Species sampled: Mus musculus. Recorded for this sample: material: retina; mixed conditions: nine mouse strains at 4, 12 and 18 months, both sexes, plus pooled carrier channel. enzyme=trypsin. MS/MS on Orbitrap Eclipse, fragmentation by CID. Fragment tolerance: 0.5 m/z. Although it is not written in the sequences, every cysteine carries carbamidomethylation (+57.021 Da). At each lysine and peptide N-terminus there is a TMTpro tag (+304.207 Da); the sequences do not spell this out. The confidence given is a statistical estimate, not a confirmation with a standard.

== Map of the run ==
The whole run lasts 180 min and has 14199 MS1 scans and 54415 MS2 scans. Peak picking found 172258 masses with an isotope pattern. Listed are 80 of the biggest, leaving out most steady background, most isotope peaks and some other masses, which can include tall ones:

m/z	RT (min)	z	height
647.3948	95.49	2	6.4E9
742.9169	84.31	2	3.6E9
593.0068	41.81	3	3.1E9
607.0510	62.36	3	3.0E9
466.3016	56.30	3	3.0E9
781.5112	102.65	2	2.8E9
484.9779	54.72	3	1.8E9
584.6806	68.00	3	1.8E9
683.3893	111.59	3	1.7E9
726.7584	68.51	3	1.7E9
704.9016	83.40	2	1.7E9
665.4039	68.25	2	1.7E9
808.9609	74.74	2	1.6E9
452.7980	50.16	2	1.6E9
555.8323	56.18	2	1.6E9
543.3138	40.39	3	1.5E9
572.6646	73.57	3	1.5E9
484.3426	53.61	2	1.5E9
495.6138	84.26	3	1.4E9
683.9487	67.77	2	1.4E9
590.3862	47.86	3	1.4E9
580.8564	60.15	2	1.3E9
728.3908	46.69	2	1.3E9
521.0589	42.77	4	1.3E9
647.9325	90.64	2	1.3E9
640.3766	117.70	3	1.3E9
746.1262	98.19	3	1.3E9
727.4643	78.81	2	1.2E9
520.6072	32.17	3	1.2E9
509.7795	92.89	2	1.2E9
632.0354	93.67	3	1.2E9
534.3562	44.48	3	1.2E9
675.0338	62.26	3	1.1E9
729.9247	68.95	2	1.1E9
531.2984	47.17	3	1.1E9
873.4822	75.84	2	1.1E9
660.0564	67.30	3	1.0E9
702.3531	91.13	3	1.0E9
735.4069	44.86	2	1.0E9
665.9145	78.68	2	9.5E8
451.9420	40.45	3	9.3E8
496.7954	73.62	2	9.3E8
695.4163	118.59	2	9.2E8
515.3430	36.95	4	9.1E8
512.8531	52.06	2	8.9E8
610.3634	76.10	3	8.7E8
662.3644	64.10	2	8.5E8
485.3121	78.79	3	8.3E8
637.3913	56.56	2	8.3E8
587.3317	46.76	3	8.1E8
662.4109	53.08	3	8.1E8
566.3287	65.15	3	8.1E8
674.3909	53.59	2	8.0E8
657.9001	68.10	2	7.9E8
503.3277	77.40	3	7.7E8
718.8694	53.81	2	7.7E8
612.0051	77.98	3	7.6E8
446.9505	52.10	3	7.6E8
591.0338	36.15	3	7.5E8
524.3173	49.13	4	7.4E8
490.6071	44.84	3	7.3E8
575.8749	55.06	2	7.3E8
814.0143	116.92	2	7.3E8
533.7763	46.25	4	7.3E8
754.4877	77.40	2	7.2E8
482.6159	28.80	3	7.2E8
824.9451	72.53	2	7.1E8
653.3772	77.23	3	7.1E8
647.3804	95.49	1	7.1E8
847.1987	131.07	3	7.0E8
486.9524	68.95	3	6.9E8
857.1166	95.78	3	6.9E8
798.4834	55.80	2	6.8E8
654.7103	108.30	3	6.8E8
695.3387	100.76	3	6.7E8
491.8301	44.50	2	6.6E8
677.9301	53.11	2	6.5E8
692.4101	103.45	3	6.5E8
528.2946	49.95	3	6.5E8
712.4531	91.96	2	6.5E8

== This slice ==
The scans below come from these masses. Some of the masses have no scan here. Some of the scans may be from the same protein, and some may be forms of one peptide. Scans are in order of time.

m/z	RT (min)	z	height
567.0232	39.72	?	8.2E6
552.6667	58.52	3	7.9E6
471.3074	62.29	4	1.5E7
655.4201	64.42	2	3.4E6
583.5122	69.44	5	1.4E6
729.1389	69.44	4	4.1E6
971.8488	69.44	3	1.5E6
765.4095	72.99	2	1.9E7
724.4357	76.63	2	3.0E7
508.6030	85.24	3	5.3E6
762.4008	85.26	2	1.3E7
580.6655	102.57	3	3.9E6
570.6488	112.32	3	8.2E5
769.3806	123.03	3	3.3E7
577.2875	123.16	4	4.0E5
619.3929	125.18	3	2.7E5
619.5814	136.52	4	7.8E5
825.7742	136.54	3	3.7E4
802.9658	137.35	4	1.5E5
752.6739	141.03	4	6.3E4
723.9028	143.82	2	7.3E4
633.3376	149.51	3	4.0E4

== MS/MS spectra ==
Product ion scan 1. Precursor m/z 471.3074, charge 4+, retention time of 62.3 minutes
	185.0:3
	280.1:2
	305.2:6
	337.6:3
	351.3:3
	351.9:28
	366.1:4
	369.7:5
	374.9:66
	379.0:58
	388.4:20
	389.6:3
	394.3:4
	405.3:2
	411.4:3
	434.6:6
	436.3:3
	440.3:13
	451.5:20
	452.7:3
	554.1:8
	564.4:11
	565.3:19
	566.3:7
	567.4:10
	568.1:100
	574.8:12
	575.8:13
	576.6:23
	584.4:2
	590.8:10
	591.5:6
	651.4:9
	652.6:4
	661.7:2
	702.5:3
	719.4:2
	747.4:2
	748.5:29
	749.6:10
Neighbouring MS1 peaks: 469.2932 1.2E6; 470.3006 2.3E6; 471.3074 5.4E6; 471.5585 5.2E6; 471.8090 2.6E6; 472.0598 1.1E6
Best hit: FIHKPSLK (99%)
Fragment matches:
	185.0:3 <unknown>
	280.1:2 <unknown>
	305.2:6 <unknown>
	337.6:3 <unknown>
	351.3:3 <unknown>
	351.9:28 <b3 2+>
	366.1:4 <unknown>
	369.7:5 <unknown>
	374.9:66 <y4 2+>
	379.0:58 <b4 3+>
	388.4:20 <unknown>
	389.6:3 <unknown>
	394.3:4 <unknown>
	405.3:2 <unknown>
	411.4:3 <unknown>
	434.6:6 <unknown>
	436.3:3 <unknown>
	440.3:13 <b6 3+ or y6 3+>
	451.5:20 <y1>
	452.7:3 <unknown>
	554.1:8 <unknown>
	564.4:11 <y2>
	565.3:19 <b2>
	566.3:7 <b2 13C>
	567.4:10 <unknown>
	568.1:100 <b4 2+>
	574.8:12 <unknown>
	575.8:13 <unknown>
	576.6:23 <unknown>
	584.4:2 <unknown>
	590.8:10 <y5 2+>
	591.5:6 <unknown>
	651.4:9 <y3>
	652.6:4 <y3 13C>
	661.7:2 <unknown>
	702.5:3 <b3>
	719.4:2 <unknown>
	747.4:2 <unknown>
	748.5:29 <y4>
	749.6:10 <y4 13C>

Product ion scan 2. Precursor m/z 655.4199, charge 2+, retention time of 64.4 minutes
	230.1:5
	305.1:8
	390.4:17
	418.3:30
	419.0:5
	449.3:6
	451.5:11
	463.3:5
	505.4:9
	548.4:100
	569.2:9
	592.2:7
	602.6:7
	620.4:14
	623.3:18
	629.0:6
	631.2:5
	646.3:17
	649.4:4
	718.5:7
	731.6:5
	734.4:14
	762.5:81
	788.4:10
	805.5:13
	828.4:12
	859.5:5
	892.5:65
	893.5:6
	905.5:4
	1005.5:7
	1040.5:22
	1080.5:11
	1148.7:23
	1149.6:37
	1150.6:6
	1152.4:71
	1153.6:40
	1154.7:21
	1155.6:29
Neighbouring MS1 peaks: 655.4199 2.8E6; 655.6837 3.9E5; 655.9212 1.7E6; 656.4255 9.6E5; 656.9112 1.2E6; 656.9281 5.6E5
Best hit: ISSGLPK (99%)
Fragment matches:
	230.1:5 <unknown>
	305.1:8 <unknown>
	390.4:17 <a1>
	418.3:30 <b1>
	419.0:5 <unknown>
	449.3:6 <unknown>
	451.5:11 <y1>
	463.3:5 <unknown>
	505.4:9 <b2>
	548.4:100 <y2>
	569.2:9 <unknown>
	592.2:7 <unknown>
	602.6:7 <unknown>
	620.4:14 <unknown>
	623.3:18 <unknown>
	629.0:6 <unknown>
	631.2:5 <unknown>
	646.3:17 <parent-H2O 2+>
	649.4:4 <b4>
	718.5:7 <y4>
	731.6:5 <unknown>
	734.4:14 <unknown>
	762.5:81 <b5>
	788.4:10 <y5-NH3>
	805.5:13 <y5>
	828.4:12 <unknown>
	859.5:5 <b6>
	892.5:65 <y6>
	893.5:6 <y6 13C>
	905.5:4 <unknown>
	1005.5:7 <unknown>
	1040.5:22 <unknown>
	1080.5:11 <unknown>
	1148.7:23 <unknown>
	1149.6:37 <unknown>
	1150.6:6 <unknown>
	1152.4:71 <unknown>
	1153.6:40 <unknown>
	1154.7:21 <unknown>
	1155.6:29 <unknown>

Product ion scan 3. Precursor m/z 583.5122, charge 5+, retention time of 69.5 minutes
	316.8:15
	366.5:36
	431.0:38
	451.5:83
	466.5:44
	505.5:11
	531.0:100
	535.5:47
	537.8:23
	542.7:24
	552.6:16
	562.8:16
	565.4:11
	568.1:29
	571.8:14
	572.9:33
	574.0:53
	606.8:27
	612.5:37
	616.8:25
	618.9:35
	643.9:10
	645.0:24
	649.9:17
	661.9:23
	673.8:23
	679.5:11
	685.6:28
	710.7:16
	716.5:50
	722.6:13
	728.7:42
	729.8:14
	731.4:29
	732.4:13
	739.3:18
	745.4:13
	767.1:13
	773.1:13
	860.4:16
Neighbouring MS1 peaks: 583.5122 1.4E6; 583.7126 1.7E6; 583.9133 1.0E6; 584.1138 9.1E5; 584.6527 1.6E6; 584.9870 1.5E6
Best hit: TEPVEAEVESTPHPQPLSTEK (90%)
Fragment matches:
	316.8:15 <unknown>
	366.5:36 <unknown>
	431.0:38 <unknown>
	451.5:83 <y1>
	466.5:44 <unknown>
	505.5:11 <unknown>
	531.0:100 <unknown>
	535.5:47 <b2>
	537.8:23 <unknown>
	542.7:24 <unknown>
	552.6:16 <unknown>
	562.8:16 <unknown>
	565.4:11 <unknown>
	568.1:29 <unknown>
	571.8:14 <unknown>
	572.9:33 <unknown>
	574.0:53 <unknown>
	606.8:27 <unknown>
	612.5:37 <unknown>
	616.8:25 <unknown>
	618.9:35 <y14 3+>
	643.9:10 <unknown>
	645.0:24 <unknown>
	649.9:17 <unknown>
	661.9:23 <unknown>
	673.8:23 <unknown>
	679.5:11 <unknown>
	685.6:28 <y16 3+>
	710.7:16 <unknown>
	716.5:50 <unknown>
	722.6:13 <unknown>
	728.7:42 <y17 3+>
	729.8:14 <unknown>
	731.4:29 <b4>
	732.4:13 <b4 13C>
	739.3:18 <b11 2+>
	745.4:13 <unknown>
	767.1:13 <unknown>
	773.1:13 <unknown>
	860.4:16 <unknown>

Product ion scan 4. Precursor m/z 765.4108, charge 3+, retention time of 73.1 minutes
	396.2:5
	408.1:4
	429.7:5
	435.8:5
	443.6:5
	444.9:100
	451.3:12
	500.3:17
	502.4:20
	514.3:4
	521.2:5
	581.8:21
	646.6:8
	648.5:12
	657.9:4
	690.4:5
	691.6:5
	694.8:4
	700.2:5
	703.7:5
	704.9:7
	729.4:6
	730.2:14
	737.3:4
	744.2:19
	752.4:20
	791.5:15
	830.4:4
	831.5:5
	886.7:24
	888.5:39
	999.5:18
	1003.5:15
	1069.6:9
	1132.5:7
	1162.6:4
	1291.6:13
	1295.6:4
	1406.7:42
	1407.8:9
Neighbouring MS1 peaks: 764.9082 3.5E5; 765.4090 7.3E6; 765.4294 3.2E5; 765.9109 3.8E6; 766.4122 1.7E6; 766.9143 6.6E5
Best hit: AAGEGPVLYEDPPDQK (99%)
Fragment matches:
	396.2:5 <y4 2+>
	408.1:4 <unknown>
	429.7:5 <unknown>
	435.8:5 <unknown>
	443.6:5 <unknown>
	444.9:100 <y5 2+>
	451.3:12 <y1>
	500.3:17 <b8 2+>
	502.4:20 <y6 2+>
	514.3:4 <unknown>
	521.2:5 <unknown>
	581.8:21 <b9 2+>
	646.6:8 <b10 2+>
	648.5:12 <y8 2+>
	657.9:4 <unknown>
	690.4:5 <b5>
	691.6:5 <unknown>
	694.8:4 <b11-H2O 2+>
	700.2:5 <unknown>
	703.7:5 <b11 2+>
	704.9:7 <y9 2+>
	729.4:6 <unknown>
	730.2:14 <unknown>
	737.3:4 <unknown>
	744.2:19 <unknown>
	752.4:20 <b12 2+>
	791.5:15 <y4>
	830.4:4 <unknown>
	831.5:5 <y12 2+>
	886.7:24 <unknown>
	888.5:39 <y5>
	999.5:18 <b8>
	1003.5:15 <y6>
	1069.6:9 <unknown>
	1132.5:7 <y7>
	1162.6:4 <b9>
	1291.6:13 <b10>
	1295.6:4 <y8>
	1406.7:42 <b11>
	1407.8:9 <b11 13C>

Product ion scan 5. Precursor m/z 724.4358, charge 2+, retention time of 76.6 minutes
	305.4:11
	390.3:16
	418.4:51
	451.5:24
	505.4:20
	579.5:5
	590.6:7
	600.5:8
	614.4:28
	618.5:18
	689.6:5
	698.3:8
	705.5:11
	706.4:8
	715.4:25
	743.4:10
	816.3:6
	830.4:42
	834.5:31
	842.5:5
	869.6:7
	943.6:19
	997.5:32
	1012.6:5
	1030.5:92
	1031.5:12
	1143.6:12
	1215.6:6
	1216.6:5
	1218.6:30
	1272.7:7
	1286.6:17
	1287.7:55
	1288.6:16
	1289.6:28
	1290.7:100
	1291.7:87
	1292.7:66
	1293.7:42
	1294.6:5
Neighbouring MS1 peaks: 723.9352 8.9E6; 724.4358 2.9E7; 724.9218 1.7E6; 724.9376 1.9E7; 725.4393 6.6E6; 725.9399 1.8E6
Best hit: ISLSEYK (99%)
Fragment matches:
	305.4:11 <unknown>
	390.3:16 <a1>
	418.4:51 <b1>
	451.5:24 <y1>
	505.4:20 <b2>
	579.5:5 <unknown>
	590.6:7 <a3>
	600.5:8 <b3-H2O>
	614.4:28 <y2>
	618.5:18 <b3>
	689.6:5 <unknown>
	698.3:8 <unknown>
	705.5:11 <b4>
	706.4:8 <unknown>
	715.4:25 <parent-H2O 2+>
	743.4:10 <y3>
	816.3:6 <unknown>
	830.4:42 <y4>
	834.5:31 <b5>
	842.5:5 <unknown>
	869.6:7 <unknown>
	943.6:19 <y5>
	997.5:32 <b6>
	1012.6:5 <y6-H2O>
	1030.5:92 <y6>
	1031.5:12 <y6 13C>
	1143.6:12 <unknown>
	1215.6:6 <unknown>
	1216.6:5 <unknown>
	1218.6:30 <unknown>
	1272.7:7 <unknown>
	1286.6:17 <unknown>
	1287.7:55 <unknown>
	1288.6:16 <unknown>
	1289.6:28 <unknown>
	1290.7:100 <unknown>
	1291.7:87 <unknown>
	1292.7:66 <unknown>
	1293.7:42 <unknown>
	1294.6:5 <unknown>

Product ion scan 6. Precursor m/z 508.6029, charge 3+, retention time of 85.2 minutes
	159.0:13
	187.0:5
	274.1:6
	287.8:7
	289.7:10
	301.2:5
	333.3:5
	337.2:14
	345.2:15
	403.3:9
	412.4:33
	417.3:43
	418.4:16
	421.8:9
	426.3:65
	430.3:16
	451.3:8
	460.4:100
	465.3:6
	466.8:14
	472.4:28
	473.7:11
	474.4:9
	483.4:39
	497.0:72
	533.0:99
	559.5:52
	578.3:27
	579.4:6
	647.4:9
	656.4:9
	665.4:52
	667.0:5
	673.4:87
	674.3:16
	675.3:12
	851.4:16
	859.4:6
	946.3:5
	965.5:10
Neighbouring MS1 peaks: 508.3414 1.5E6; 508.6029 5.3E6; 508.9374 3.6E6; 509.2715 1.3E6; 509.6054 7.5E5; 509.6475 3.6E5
Best hit: ICSWNVDGLR (99%)
Fragment matches:
	159.0:13 <imm W>
	187.0:5 <unknown>
	274.1:6 <unknown>
	287.8:7 <unknown>
	289.7:10 <b2 2+>
	301.2:5 <unknown>
	333.3:5 <b3 2+>
	337.2:14 <y6 2+>
	345.2:15 <y3>
	403.3:9 <unknown>
	412.4:33 <unknown>
	417.3:43 <unknown>
	418.4:16 <unknown>
	421.8:9 <unknown>
	426.3:65 <b4 2+>
	430.3:16 <y7 2+>
	451.3:8 <unknown>
	460.4:100 <y4>
	465.3:6 <unknown>
	466.8:14 <unknown>
	472.4:28 <unknown>
	473.7:11 <unknown>
	474.4:9 <unknown>
	483.4:39 <b5 2+>
	497.0:72 <unknown>
	533.0:99 <b6 2+>
	559.5:52 <unknown>
	578.3:27 <b2>
	579.4:6 <b2 13C>
	647.4:9 <b3-H2O>
	656.4:9 <unknown>
	665.4:52 <b3>
	667.0:5 <unknown>
	673.4:87 <y6>
	674.3:16 <y6 13C>
	675.3:12 <unknown>
	851.4:16 <b4>
	859.4:6 <y7>
	946.3:5 <y8>
	965.5:10 <b5>

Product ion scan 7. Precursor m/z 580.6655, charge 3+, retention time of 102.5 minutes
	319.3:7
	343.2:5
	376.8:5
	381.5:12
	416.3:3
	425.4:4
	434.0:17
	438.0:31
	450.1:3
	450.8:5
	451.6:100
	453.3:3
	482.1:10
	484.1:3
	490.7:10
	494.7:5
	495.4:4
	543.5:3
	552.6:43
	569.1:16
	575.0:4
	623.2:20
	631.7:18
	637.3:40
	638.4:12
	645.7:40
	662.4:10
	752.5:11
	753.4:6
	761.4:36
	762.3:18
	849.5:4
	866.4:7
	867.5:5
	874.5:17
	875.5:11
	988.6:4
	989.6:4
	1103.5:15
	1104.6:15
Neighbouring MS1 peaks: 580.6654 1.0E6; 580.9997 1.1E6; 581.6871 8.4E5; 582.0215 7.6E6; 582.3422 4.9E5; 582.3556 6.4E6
Best hit: VEEVLNDWK (99%)
Fragment matches:
	319.3:7 <y2 2+>
	343.2:5 <unknown>
	376.8:5 <y3 2+>
	381.5:12 <b4 2+>
	416.3:3 <unknown>
	425.4:4 <unknown>
	434.0:17 <y4 2+>
	438.0:31 <b5 2+>
	450.1:3 <unknown>
	450.8:5 <unknown>
	451.6:100 <unknown>
	453.3:3 <unknown>
	482.1:10 <unknown>
	484.1:3 <unknown>
	490.7:10 <y5 2+>
	494.7:5 <b6 2+>
	495.4:4 <unknown>
	543.5:3 <b7-H2O 2+>
	552.6:43 <b7 2+>
	569.1:16 <unknown>
	575.0:4 <unknown>
	623.2:20 <unknown>
	631.7:18 <unknown>
	637.3:40 <y2>
	638.4:12 <y2 13C>
	645.7:40 <b8 2+>
	662.4:10 <b3>
	752.5:11 <y3>
	753.4:6 <y3 13C>
	761.4:36 <b4>
	762.3:18 <b4 13C>
	849.5:4 <unknown>
	866.4:7 <y4>
	867.5:5 <y4 13C>
	874.5:17 <b5>
	875.5:11 <b5 13C>
	988.6:4 <b6>
	989.6:4 <unknown>
	1103.5:15 <b7>
	1104.6:15 <unknown>

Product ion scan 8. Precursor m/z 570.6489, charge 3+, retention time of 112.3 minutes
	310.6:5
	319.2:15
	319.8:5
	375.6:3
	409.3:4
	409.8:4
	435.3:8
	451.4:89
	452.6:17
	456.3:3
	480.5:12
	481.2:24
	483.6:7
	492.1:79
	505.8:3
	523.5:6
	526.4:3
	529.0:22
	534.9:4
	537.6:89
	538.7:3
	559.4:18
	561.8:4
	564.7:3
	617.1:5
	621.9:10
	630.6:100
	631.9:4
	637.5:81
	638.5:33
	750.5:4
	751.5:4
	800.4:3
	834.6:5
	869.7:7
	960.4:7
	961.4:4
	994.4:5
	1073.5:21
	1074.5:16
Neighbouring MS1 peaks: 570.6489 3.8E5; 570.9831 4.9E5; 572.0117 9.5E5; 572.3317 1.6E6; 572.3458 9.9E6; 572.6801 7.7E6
Best hit: SFFNCLWK (98%)
Fragment matches:
	310.6:5 <unknown>
	319.2:15 <y2 2+>
	319.8:5 <unknown>
	375.6:3 <unknown>
	409.3:4 <unknown>
	409.8:4 <unknown>
	435.3:8 <unknown>
	451.4:89 <y1>
	452.6:17 <y1 13C>
	456.3:3 <unknown>
	480.5:12 <unknown>
	481.2:24 <b5 2+>
	483.6:7 <unknown>
	492.1:79 <unknown>
	505.8:3 <unknown>
	523.5:6 <unknown>
	526.4:3 <unknown>
	529.0:22 <unknown>
	534.9:4 <unknown>
	537.6:89 <b6 2+>
	538.7:3 <unknown>
	559.4:18 <unknown>
	561.8:4 <unknown>
	564.7:3 <unknown>
	617.1:5 <unknown>
	621.9:10 <unknown>
	630.6:100 <b7 2+>
	631.9:4 <unknown>
	637.5:81 <y2>
	638.5:33 <y2 13C>
	750.5:4 <y3>
	751.5:4 <unknown>
	800.4:3 <b4>
	834.6:5 <unknown>
	869.7:7 <unknown>
	960.4:7 <b5>
	961.4:4 <b5 13C>
	994.4:5 <unknown>
	1073.5:21 <b6>
	1074.5:16 <b6 13C>

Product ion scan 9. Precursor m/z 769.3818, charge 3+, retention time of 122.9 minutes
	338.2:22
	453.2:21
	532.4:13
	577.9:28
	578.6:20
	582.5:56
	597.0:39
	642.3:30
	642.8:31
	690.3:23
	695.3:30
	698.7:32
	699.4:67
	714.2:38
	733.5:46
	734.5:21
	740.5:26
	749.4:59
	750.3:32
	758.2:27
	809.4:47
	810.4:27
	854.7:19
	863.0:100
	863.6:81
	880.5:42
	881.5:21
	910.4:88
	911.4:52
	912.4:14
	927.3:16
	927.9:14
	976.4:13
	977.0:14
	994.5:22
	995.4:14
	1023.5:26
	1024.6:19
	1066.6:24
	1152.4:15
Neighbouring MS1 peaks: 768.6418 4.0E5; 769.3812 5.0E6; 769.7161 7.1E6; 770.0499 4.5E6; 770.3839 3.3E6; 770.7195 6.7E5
Best hit: SLDLFNCEITNLEDYR (99%)
Fragment matches:
	338.2:22 <y2>
	453.2:21 <y3>
	532.4:13 <unknown>
	577.9:28 <b7 2+>
	578.6:20 <unknown>
	582.5:56 <unknown>
	597.0:39 <unknown>
	642.3:30 <b8 2+>
	642.8:31 <unknown>
	690.3:23 <unknown>
	695.3:30 <y5>
	698.7:32 <b9 2+>
	699.4:67 <unknown>
	714.2:38 <y11 2+>
	733.5:46 <b4>
	734.5:21 <b4 13C>
	740.5:26 <b10-H2O 2+>
	749.4:59 <b10 2+>
	750.3:32 <unknown>
	758.2:27 <unknown>
	809.4:47 <y6>
	810.4:27 <y6 13C>
	854.7:19 <unknown>
	863.0:100 <b12 2+>
	863.6:81 <unknown>
	880.5:42 <b5>
	881.5:21 <b5 13C>
	910.4:88 <y7>
	911.4:52 <y7 13C>
	912.4:14 <unknown>
	927.3:16 <b13 2+>
	927.9:14 <unknown>
	976.4:13 <unknown>
	977.0:14 <unknown>
	994.5:22 <b6>
	995.4:14 <b6 13C>
	1023.5:26 <y8>
	1024.6:19 <y8 13C>
	1066.6:24 <b15 2+>
	1152.4:15 <unknown>

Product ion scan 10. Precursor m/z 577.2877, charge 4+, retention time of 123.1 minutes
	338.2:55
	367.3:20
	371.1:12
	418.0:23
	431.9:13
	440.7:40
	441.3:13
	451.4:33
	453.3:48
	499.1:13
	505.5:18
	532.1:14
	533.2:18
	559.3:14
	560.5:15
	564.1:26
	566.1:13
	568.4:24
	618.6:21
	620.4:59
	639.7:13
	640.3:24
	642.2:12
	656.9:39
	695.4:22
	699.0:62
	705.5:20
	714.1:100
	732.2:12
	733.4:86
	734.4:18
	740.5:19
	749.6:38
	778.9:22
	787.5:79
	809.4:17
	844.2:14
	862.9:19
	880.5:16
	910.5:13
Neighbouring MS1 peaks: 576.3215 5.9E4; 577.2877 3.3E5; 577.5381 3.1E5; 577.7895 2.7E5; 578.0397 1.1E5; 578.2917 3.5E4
Same neutral mass as scan 9, in a different charge state and at about the same time. The peaks in common include that scan's b9 2+, b10 2+, y2, y3, y5, y6, y7 and y11 2+.
Best hit: SLDLFNCEITNLEDYR (99%)
Fragment matches:
	338.2:55 <y2>
	367.3:20 <unknown>
	371.1:12 <unknown>
	418.0:23 <unknown>
	431.9:13 <unknown>
	440.7:40 <unknown>
	441.3:13 <unknown>
	451.4:33 <unknown>
	453.3:48 <y3>
	499.1:13 <unknown>
	505.5:18 <b2>
	532.1:14 <unknown>
	533.2:18 <unknown>
	559.3:14 <unknown>
	560.5:15 <unknown>
	564.1:26 <unknown>
	566.1:13 <unknown>
	568.4:24 <unknown>
	618.6:21 <unknown>
	620.4:59 <b3>
	639.7:13 <unknown>
	640.3:24 <unknown>
	642.2:12 <unknown>
	656.9:39 <y10 2+>
	695.4:22 <y5>
	699.0:62 <b9 2+>
	705.5:20 <unknown>
	714.1:100 <y11 2+>
	732.2:12 <unknown>
	733.4:86 <b4>
	734.4:18 <b4 13C>
	740.5:19 <b10-H2O 2+>
	749.6:38 <b10 2+>
	778.9:22 <unknown>
	787.5:79 <y12 2+>
	809.4:17 <y6>
	844.2:14 <y13 2+>
	862.9:19 <unknown>
	880.5:16 <b5>
	910.5:13 <y7>

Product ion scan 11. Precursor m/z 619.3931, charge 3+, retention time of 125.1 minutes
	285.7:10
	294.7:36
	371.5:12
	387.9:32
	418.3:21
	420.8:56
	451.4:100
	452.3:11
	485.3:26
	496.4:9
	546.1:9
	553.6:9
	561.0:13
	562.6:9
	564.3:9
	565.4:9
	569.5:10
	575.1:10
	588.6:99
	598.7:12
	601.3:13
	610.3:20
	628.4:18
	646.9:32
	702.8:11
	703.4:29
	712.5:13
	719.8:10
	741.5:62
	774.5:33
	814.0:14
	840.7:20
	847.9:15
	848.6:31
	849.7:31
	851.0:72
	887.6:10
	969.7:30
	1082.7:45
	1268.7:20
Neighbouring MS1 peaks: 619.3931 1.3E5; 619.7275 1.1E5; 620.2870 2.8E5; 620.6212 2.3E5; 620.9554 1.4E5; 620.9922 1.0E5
Best hit: IPLLVELWHK (99%)
Fragment matches:
	285.7:10 <unknown>
	294.7:36 <y2 2+>
	371.5:12 <b4 2+>
	387.9:32 <y3 2+>
	418.3:21 <b1>
	420.8:56 <b5 2+>
	451.4:100 <y1>
	452.3:11 <y1 13C>
	485.3:26 <b6 2+>
	496.4:9 <unknown>
	546.1:9 <unknown>
	553.6:9 <unknown>
	561.0:13 <unknown>
	562.6:9 <unknown>
	564.3:9 <unknown>
	565.4:9 <unknown>
	569.5:10 <unknown>
	575.1:10 <unknown>
	588.6:99 <y2>
	598.7:12 <unknown>
	601.3:13 <unknown>
	610.3:20 <b3-H2O>
	628.4:18 <b3>
	646.9:32 <unknown>
	702.8:11 <unknown>
	703.4:29 <b9 2+>
	712.5:13 <unknown>
	719.8:10 <y9 2+>
	741.5:62 <b4>
	774.5:33 <y3>
	814.0:14 <unknown>
	840.7:20 <b5>
	847.9:15 <unknown>
	848.6:31 <unknown>
	849.7:31 <unknown>
	851.0:72 <unknown>
	887.6:10 <y4>
	969.7:30 <b6>
	1082.7:45 <b7>
	1268.7:20 <b8>

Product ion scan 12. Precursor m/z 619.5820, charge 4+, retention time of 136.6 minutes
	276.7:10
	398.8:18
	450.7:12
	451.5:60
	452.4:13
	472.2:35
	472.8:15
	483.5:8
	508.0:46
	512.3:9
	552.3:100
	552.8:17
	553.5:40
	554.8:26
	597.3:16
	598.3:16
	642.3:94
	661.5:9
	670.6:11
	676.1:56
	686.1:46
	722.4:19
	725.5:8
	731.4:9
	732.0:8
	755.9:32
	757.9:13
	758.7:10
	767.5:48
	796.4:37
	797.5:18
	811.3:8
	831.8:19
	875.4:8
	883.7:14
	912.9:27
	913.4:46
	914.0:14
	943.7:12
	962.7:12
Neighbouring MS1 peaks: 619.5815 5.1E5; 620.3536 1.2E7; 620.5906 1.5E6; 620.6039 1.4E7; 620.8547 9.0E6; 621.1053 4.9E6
Best hit: FSADAFADQLYQYVTK (99%)
Fragment matches:
	276.7:10 <unknown>
	398.8:18 <unknown>
	450.7:12 <unknown>
	451.5:60 <y1>
	452.4:13 <unknown>
	472.2:35 <unknown>
	472.8:15 <unknown>
	483.5:8 <unknown>
	508.0:46 <unknown>
	512.3:9 <unknown>
	552.3:100 <y2>
	552.8:17 <unknown>
	553.5:40 <unknown>
	554.8:26 <unknown>
	597.3:16 <unknown>
	598.3:16 <unknown>
	642.3:94 <unknown>
	661.5:9 <unknown>
	670.6:11 <unknown>
	676.1:56 <unknown>
	686.1:46 <b10 2+>
	722.4:19 <unknown>
	725.5:8 <b4>
	731.4:9 <y9 2+>
	732.0:8 <unknown>
	755.9:32 <unknown>
	757.9:13 <unknown>
	758.7:10 <unknown>
	767.5:48 <unknown>
	796.4:37 <b5>
	797.5:18 <b5 13C>
	811.3:8 <unknown>
	831.8:19 <b12 2+ or y11-H2O 2+>
	875.4:8 <unknown>
	883.7:14 <unknown>
	912.9:27 <unknown>
	913.4:46 <b13 2+>
	914.0:14 <unknown>
	943.7:12 <b6>
	962.7:12 <b14 2+>

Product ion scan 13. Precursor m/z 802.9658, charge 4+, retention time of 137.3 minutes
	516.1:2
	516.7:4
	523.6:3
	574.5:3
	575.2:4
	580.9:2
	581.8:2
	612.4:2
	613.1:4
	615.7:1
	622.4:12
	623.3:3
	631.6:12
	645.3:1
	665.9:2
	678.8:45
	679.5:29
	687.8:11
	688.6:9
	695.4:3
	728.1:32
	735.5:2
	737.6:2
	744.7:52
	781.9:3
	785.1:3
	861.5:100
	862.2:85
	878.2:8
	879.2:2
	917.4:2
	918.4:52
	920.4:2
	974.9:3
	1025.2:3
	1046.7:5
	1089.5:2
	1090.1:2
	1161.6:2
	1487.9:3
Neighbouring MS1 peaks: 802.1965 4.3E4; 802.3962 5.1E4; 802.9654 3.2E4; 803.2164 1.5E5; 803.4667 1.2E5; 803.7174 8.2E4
Best hit: LMIQQLETILPGLPQPVATICHK (99%)
Fragment matches:
	516.1:2 <unknown>
	516.7:4 <unknown>
	523.6:3 <y11 3+>
	574.5:3 <unknown>
	575.2:4 <unknown>
	580.9:2 <unknown>
	581.8:2 <unknown>
	612.4:2 <y14 3+>
	613.1:4 <unknown>
	615.7:1 <unknown>
	622.4:12 <b8-H2O 2+>
	623.3:3 <unknown>
	631.6:12 <b8 2+>
	645.3:1 <unknown>
	665.9:2 <unknown>
	678.8:45 <unknown>
	679.5:29 <y9 2+>
	687.8:11 <b9 2+>
	688.6:9 <unknown>
	695.4:3 <unknown>
	728.1:32 <y10 2+>
	735.5:2 <unknown>
	737.6:2 <unknown>
	744.7:52 <b10 2+>
	781.9:3 <unknown>
	785.1:3 <unknown>
	861.5:100 <y4>
	862.2:85 <unknown>
	878.2:8 <b13 2+>
	879.2:2 <unknown>
	917.4:2 <unknown>
	918.4:52 <b5 or y14 2+>
	920.4:2 <unknown>
	974.9:3 <y15 2+>
	1025.2:3 <y16 2+>
	1046.7:5 <unknown>
	1089.5:2 <y17 2+>
	1090.1:2 <unknown>
	1161.6:2 <unknown>
	1487.9:3 <b10>

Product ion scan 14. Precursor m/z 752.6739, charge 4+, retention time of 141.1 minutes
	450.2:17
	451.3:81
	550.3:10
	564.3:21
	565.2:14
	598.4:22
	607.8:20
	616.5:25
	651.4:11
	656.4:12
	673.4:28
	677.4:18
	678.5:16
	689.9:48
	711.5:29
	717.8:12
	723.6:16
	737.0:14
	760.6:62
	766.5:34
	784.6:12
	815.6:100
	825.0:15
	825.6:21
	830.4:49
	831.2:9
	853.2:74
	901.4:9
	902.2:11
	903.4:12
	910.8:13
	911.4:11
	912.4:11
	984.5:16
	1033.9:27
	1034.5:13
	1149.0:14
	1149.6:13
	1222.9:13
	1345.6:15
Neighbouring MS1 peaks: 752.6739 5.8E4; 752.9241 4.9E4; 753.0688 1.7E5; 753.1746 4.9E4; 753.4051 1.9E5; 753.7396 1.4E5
Best hit: KADNPQCLLGDFVTEFLK (99%)
Fragment matches:
	450.2:17 <unknown>
	451.3:81 <y1>
	550.3:10 <unknown>
	564.3:21 <y2>
	565.2:14 <unknown>
	598.4:22 <unknown>
	607.8:20 <unknown>
	616.5:25 <unknown>
	651.4:11 <unknown>
	656.4:12 <unknown>
	673.4:28 <unknown>
	677.4:18 <unknown>
	678.5:16 <unknown>
	689.9:48 <unknown>
	711.5:29 <y3>
	717.8:12 <unknown>
	723.6:16 <unknown>
	737.0:14 <y10 2+>
	760.6:62 <unknown>
	766.5:34 <unknown>
	784.6:12 <y11-H2O 2+>
	815.6:100 <unknown>
	825.0:15 <b9 2+>
	825.6:21 <unknown>
	830.4:49 <unknown>
	831.2:9 <unknown>
	853.2:74 <b10 2+>
	901.4:9 <unknown>
	902.2:11 <b11-H2O 2+>
	903.4:12 <unknown>
	910.8:13 <b11 2+>
	911.4:11 <unknown>
	912.4:11 <unknown>
	984.5:16 <b12 2+>
	1033.9:27 <b13 2+ or y15-H2O 2+>
	1034.5:13 <unknown>
	1149.0:14 <b15 2+>
	1149.6:13 <unknown>
	1222.9:13 <b16 2+>
	1345.6:15 <unknown>

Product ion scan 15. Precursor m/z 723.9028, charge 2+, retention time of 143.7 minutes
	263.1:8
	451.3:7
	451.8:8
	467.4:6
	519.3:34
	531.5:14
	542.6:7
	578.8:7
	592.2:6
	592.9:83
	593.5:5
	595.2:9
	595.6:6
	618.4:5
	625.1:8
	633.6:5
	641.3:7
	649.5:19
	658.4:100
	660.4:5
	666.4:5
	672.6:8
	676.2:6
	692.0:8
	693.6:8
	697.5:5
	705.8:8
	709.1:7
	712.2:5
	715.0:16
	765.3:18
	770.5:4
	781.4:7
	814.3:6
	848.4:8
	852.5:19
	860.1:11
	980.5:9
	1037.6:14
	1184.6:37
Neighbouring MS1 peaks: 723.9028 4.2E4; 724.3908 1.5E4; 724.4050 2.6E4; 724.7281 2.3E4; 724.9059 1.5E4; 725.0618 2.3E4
Best hit: no peptide assigned

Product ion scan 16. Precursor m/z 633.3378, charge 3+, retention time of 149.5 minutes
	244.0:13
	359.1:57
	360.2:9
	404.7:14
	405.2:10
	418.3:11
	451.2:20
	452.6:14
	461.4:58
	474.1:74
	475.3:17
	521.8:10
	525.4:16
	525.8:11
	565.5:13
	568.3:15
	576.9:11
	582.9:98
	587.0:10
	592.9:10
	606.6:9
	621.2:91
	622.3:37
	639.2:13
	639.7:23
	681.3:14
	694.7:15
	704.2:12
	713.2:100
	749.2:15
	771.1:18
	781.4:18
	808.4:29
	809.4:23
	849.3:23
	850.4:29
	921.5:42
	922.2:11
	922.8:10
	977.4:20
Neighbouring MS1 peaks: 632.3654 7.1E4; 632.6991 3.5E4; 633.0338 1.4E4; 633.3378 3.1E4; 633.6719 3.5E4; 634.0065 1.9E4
Best hit: LFQDLQDLFDPSR (99%)
Fragment matches:
	244.0:13 <unknown>
	359.1:57 <y3>
	360.2:9 <y3 13C>
	404.7:14 <unknown>
	405.2:10 <unknown>
	418.3:11 <b1>
	451.2:20 <unknown>
	452.6:14 <unknown>
	461.4:58 <b5 2+>
	474.1:74 <y4>
	475.3:17 <unknown>
	521.8:10 <unknown>
	525.4:16 <b6 2+>
	525.8:11 <unknown>
	565.5:13 <unknown>
	568.3:15 <unknown>
	576.9:11 <unknown>
	582.9:98 <b7 2+>
	587.0:10 <unknown>
	592.9:10 <unknown>
	606.6:9 <unknown>
	621.2:91 <y5>
	622.3:37 <y5 13C>
	639.2:13 <b8 2+>
	639.7:23 <unknown>
	681.3:14 <unknown>
	694.7:15 <unknown>
	704.2:12 <unknown>
	713.2:100 <b9 2+>
	749.2:15 <unknown>
	771.1:18 <unknown>
	781.4:18 <unknown>
	808.4:29 <b4>
	809.4:23 <unknown>
	849.3:23 <y7>
	850.4:29 <unknown>
	921.5:42 <b5>
	922.2:11 <unknown>
	922.8:10 <unknown>
	977.4:20 <y8>

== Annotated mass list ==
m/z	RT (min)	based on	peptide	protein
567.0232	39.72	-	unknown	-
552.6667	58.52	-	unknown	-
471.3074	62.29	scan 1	FIHKPSLK	Alg2
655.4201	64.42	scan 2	ISSGLPK	Aco2
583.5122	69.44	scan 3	TEPVEAEVESTPHPQPLSTEK	Epb41l3
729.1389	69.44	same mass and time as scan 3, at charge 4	TEPVEAEVESTPHPQPLSTEK	Epb41l3
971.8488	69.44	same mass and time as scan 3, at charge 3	TEPVEAEVESTPHPQPLSTEK	Epb41l3
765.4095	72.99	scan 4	AAGEGPVLYEDPPDQK	Apex1
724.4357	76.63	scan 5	ISLSEYK	Prdx1
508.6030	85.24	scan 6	ICSWNVDGLR	Apex1
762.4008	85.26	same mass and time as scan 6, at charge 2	ICSWNVDGLR	Apex1
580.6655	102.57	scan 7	VEEVLNDWK	Rab3gap1
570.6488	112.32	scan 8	SFFNCLWK	Ppm1f
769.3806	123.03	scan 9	SLDLFNCEITNLEDYR	Anp32e
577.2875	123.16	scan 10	SLDLFNCEITNLEDYR	Anp32e
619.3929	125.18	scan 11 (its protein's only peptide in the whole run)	IPLLVELWHK	Cep120 (rests on one peptide)
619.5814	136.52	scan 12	FSADAFADQLYQYVTK	Alg2
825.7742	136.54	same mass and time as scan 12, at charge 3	FSADAFADQLYQYVTK	Alg2
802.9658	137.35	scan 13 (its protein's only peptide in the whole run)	LMIQQLETILPGLPQPVATICHK	Rnls (rests on one peptide)
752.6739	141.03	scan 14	KADNPQCLLGDFVTEFLK	Rab3gap1
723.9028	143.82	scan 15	unknown	-
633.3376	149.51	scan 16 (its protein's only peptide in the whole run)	LFQDLQDLFDPSR	Rapgef2 (rests on one peptide)

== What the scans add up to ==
- Scans 1 and 12: 2 peptides of Alpha-1,3/1,6-mannosyltransferase ALG2 (Alg2, Q9DBE8). These scans cover residues 376-383 and 398-413 of its 415 residues.
- Scans 4 and 6: 2 peptides of DNA repair nuclease/redox regulator APEX1 (Apex1, P28352). These scans cover residues 36-51 and 63-72 of its 317 residues.
- Scans 7 and 14: 2 peptides of Rab3 GTPase-activating protein catalytic subunit (Rab3gap1, Q80UJ7). These scans cover residues 30-38 and 316-333 of its 981 residues.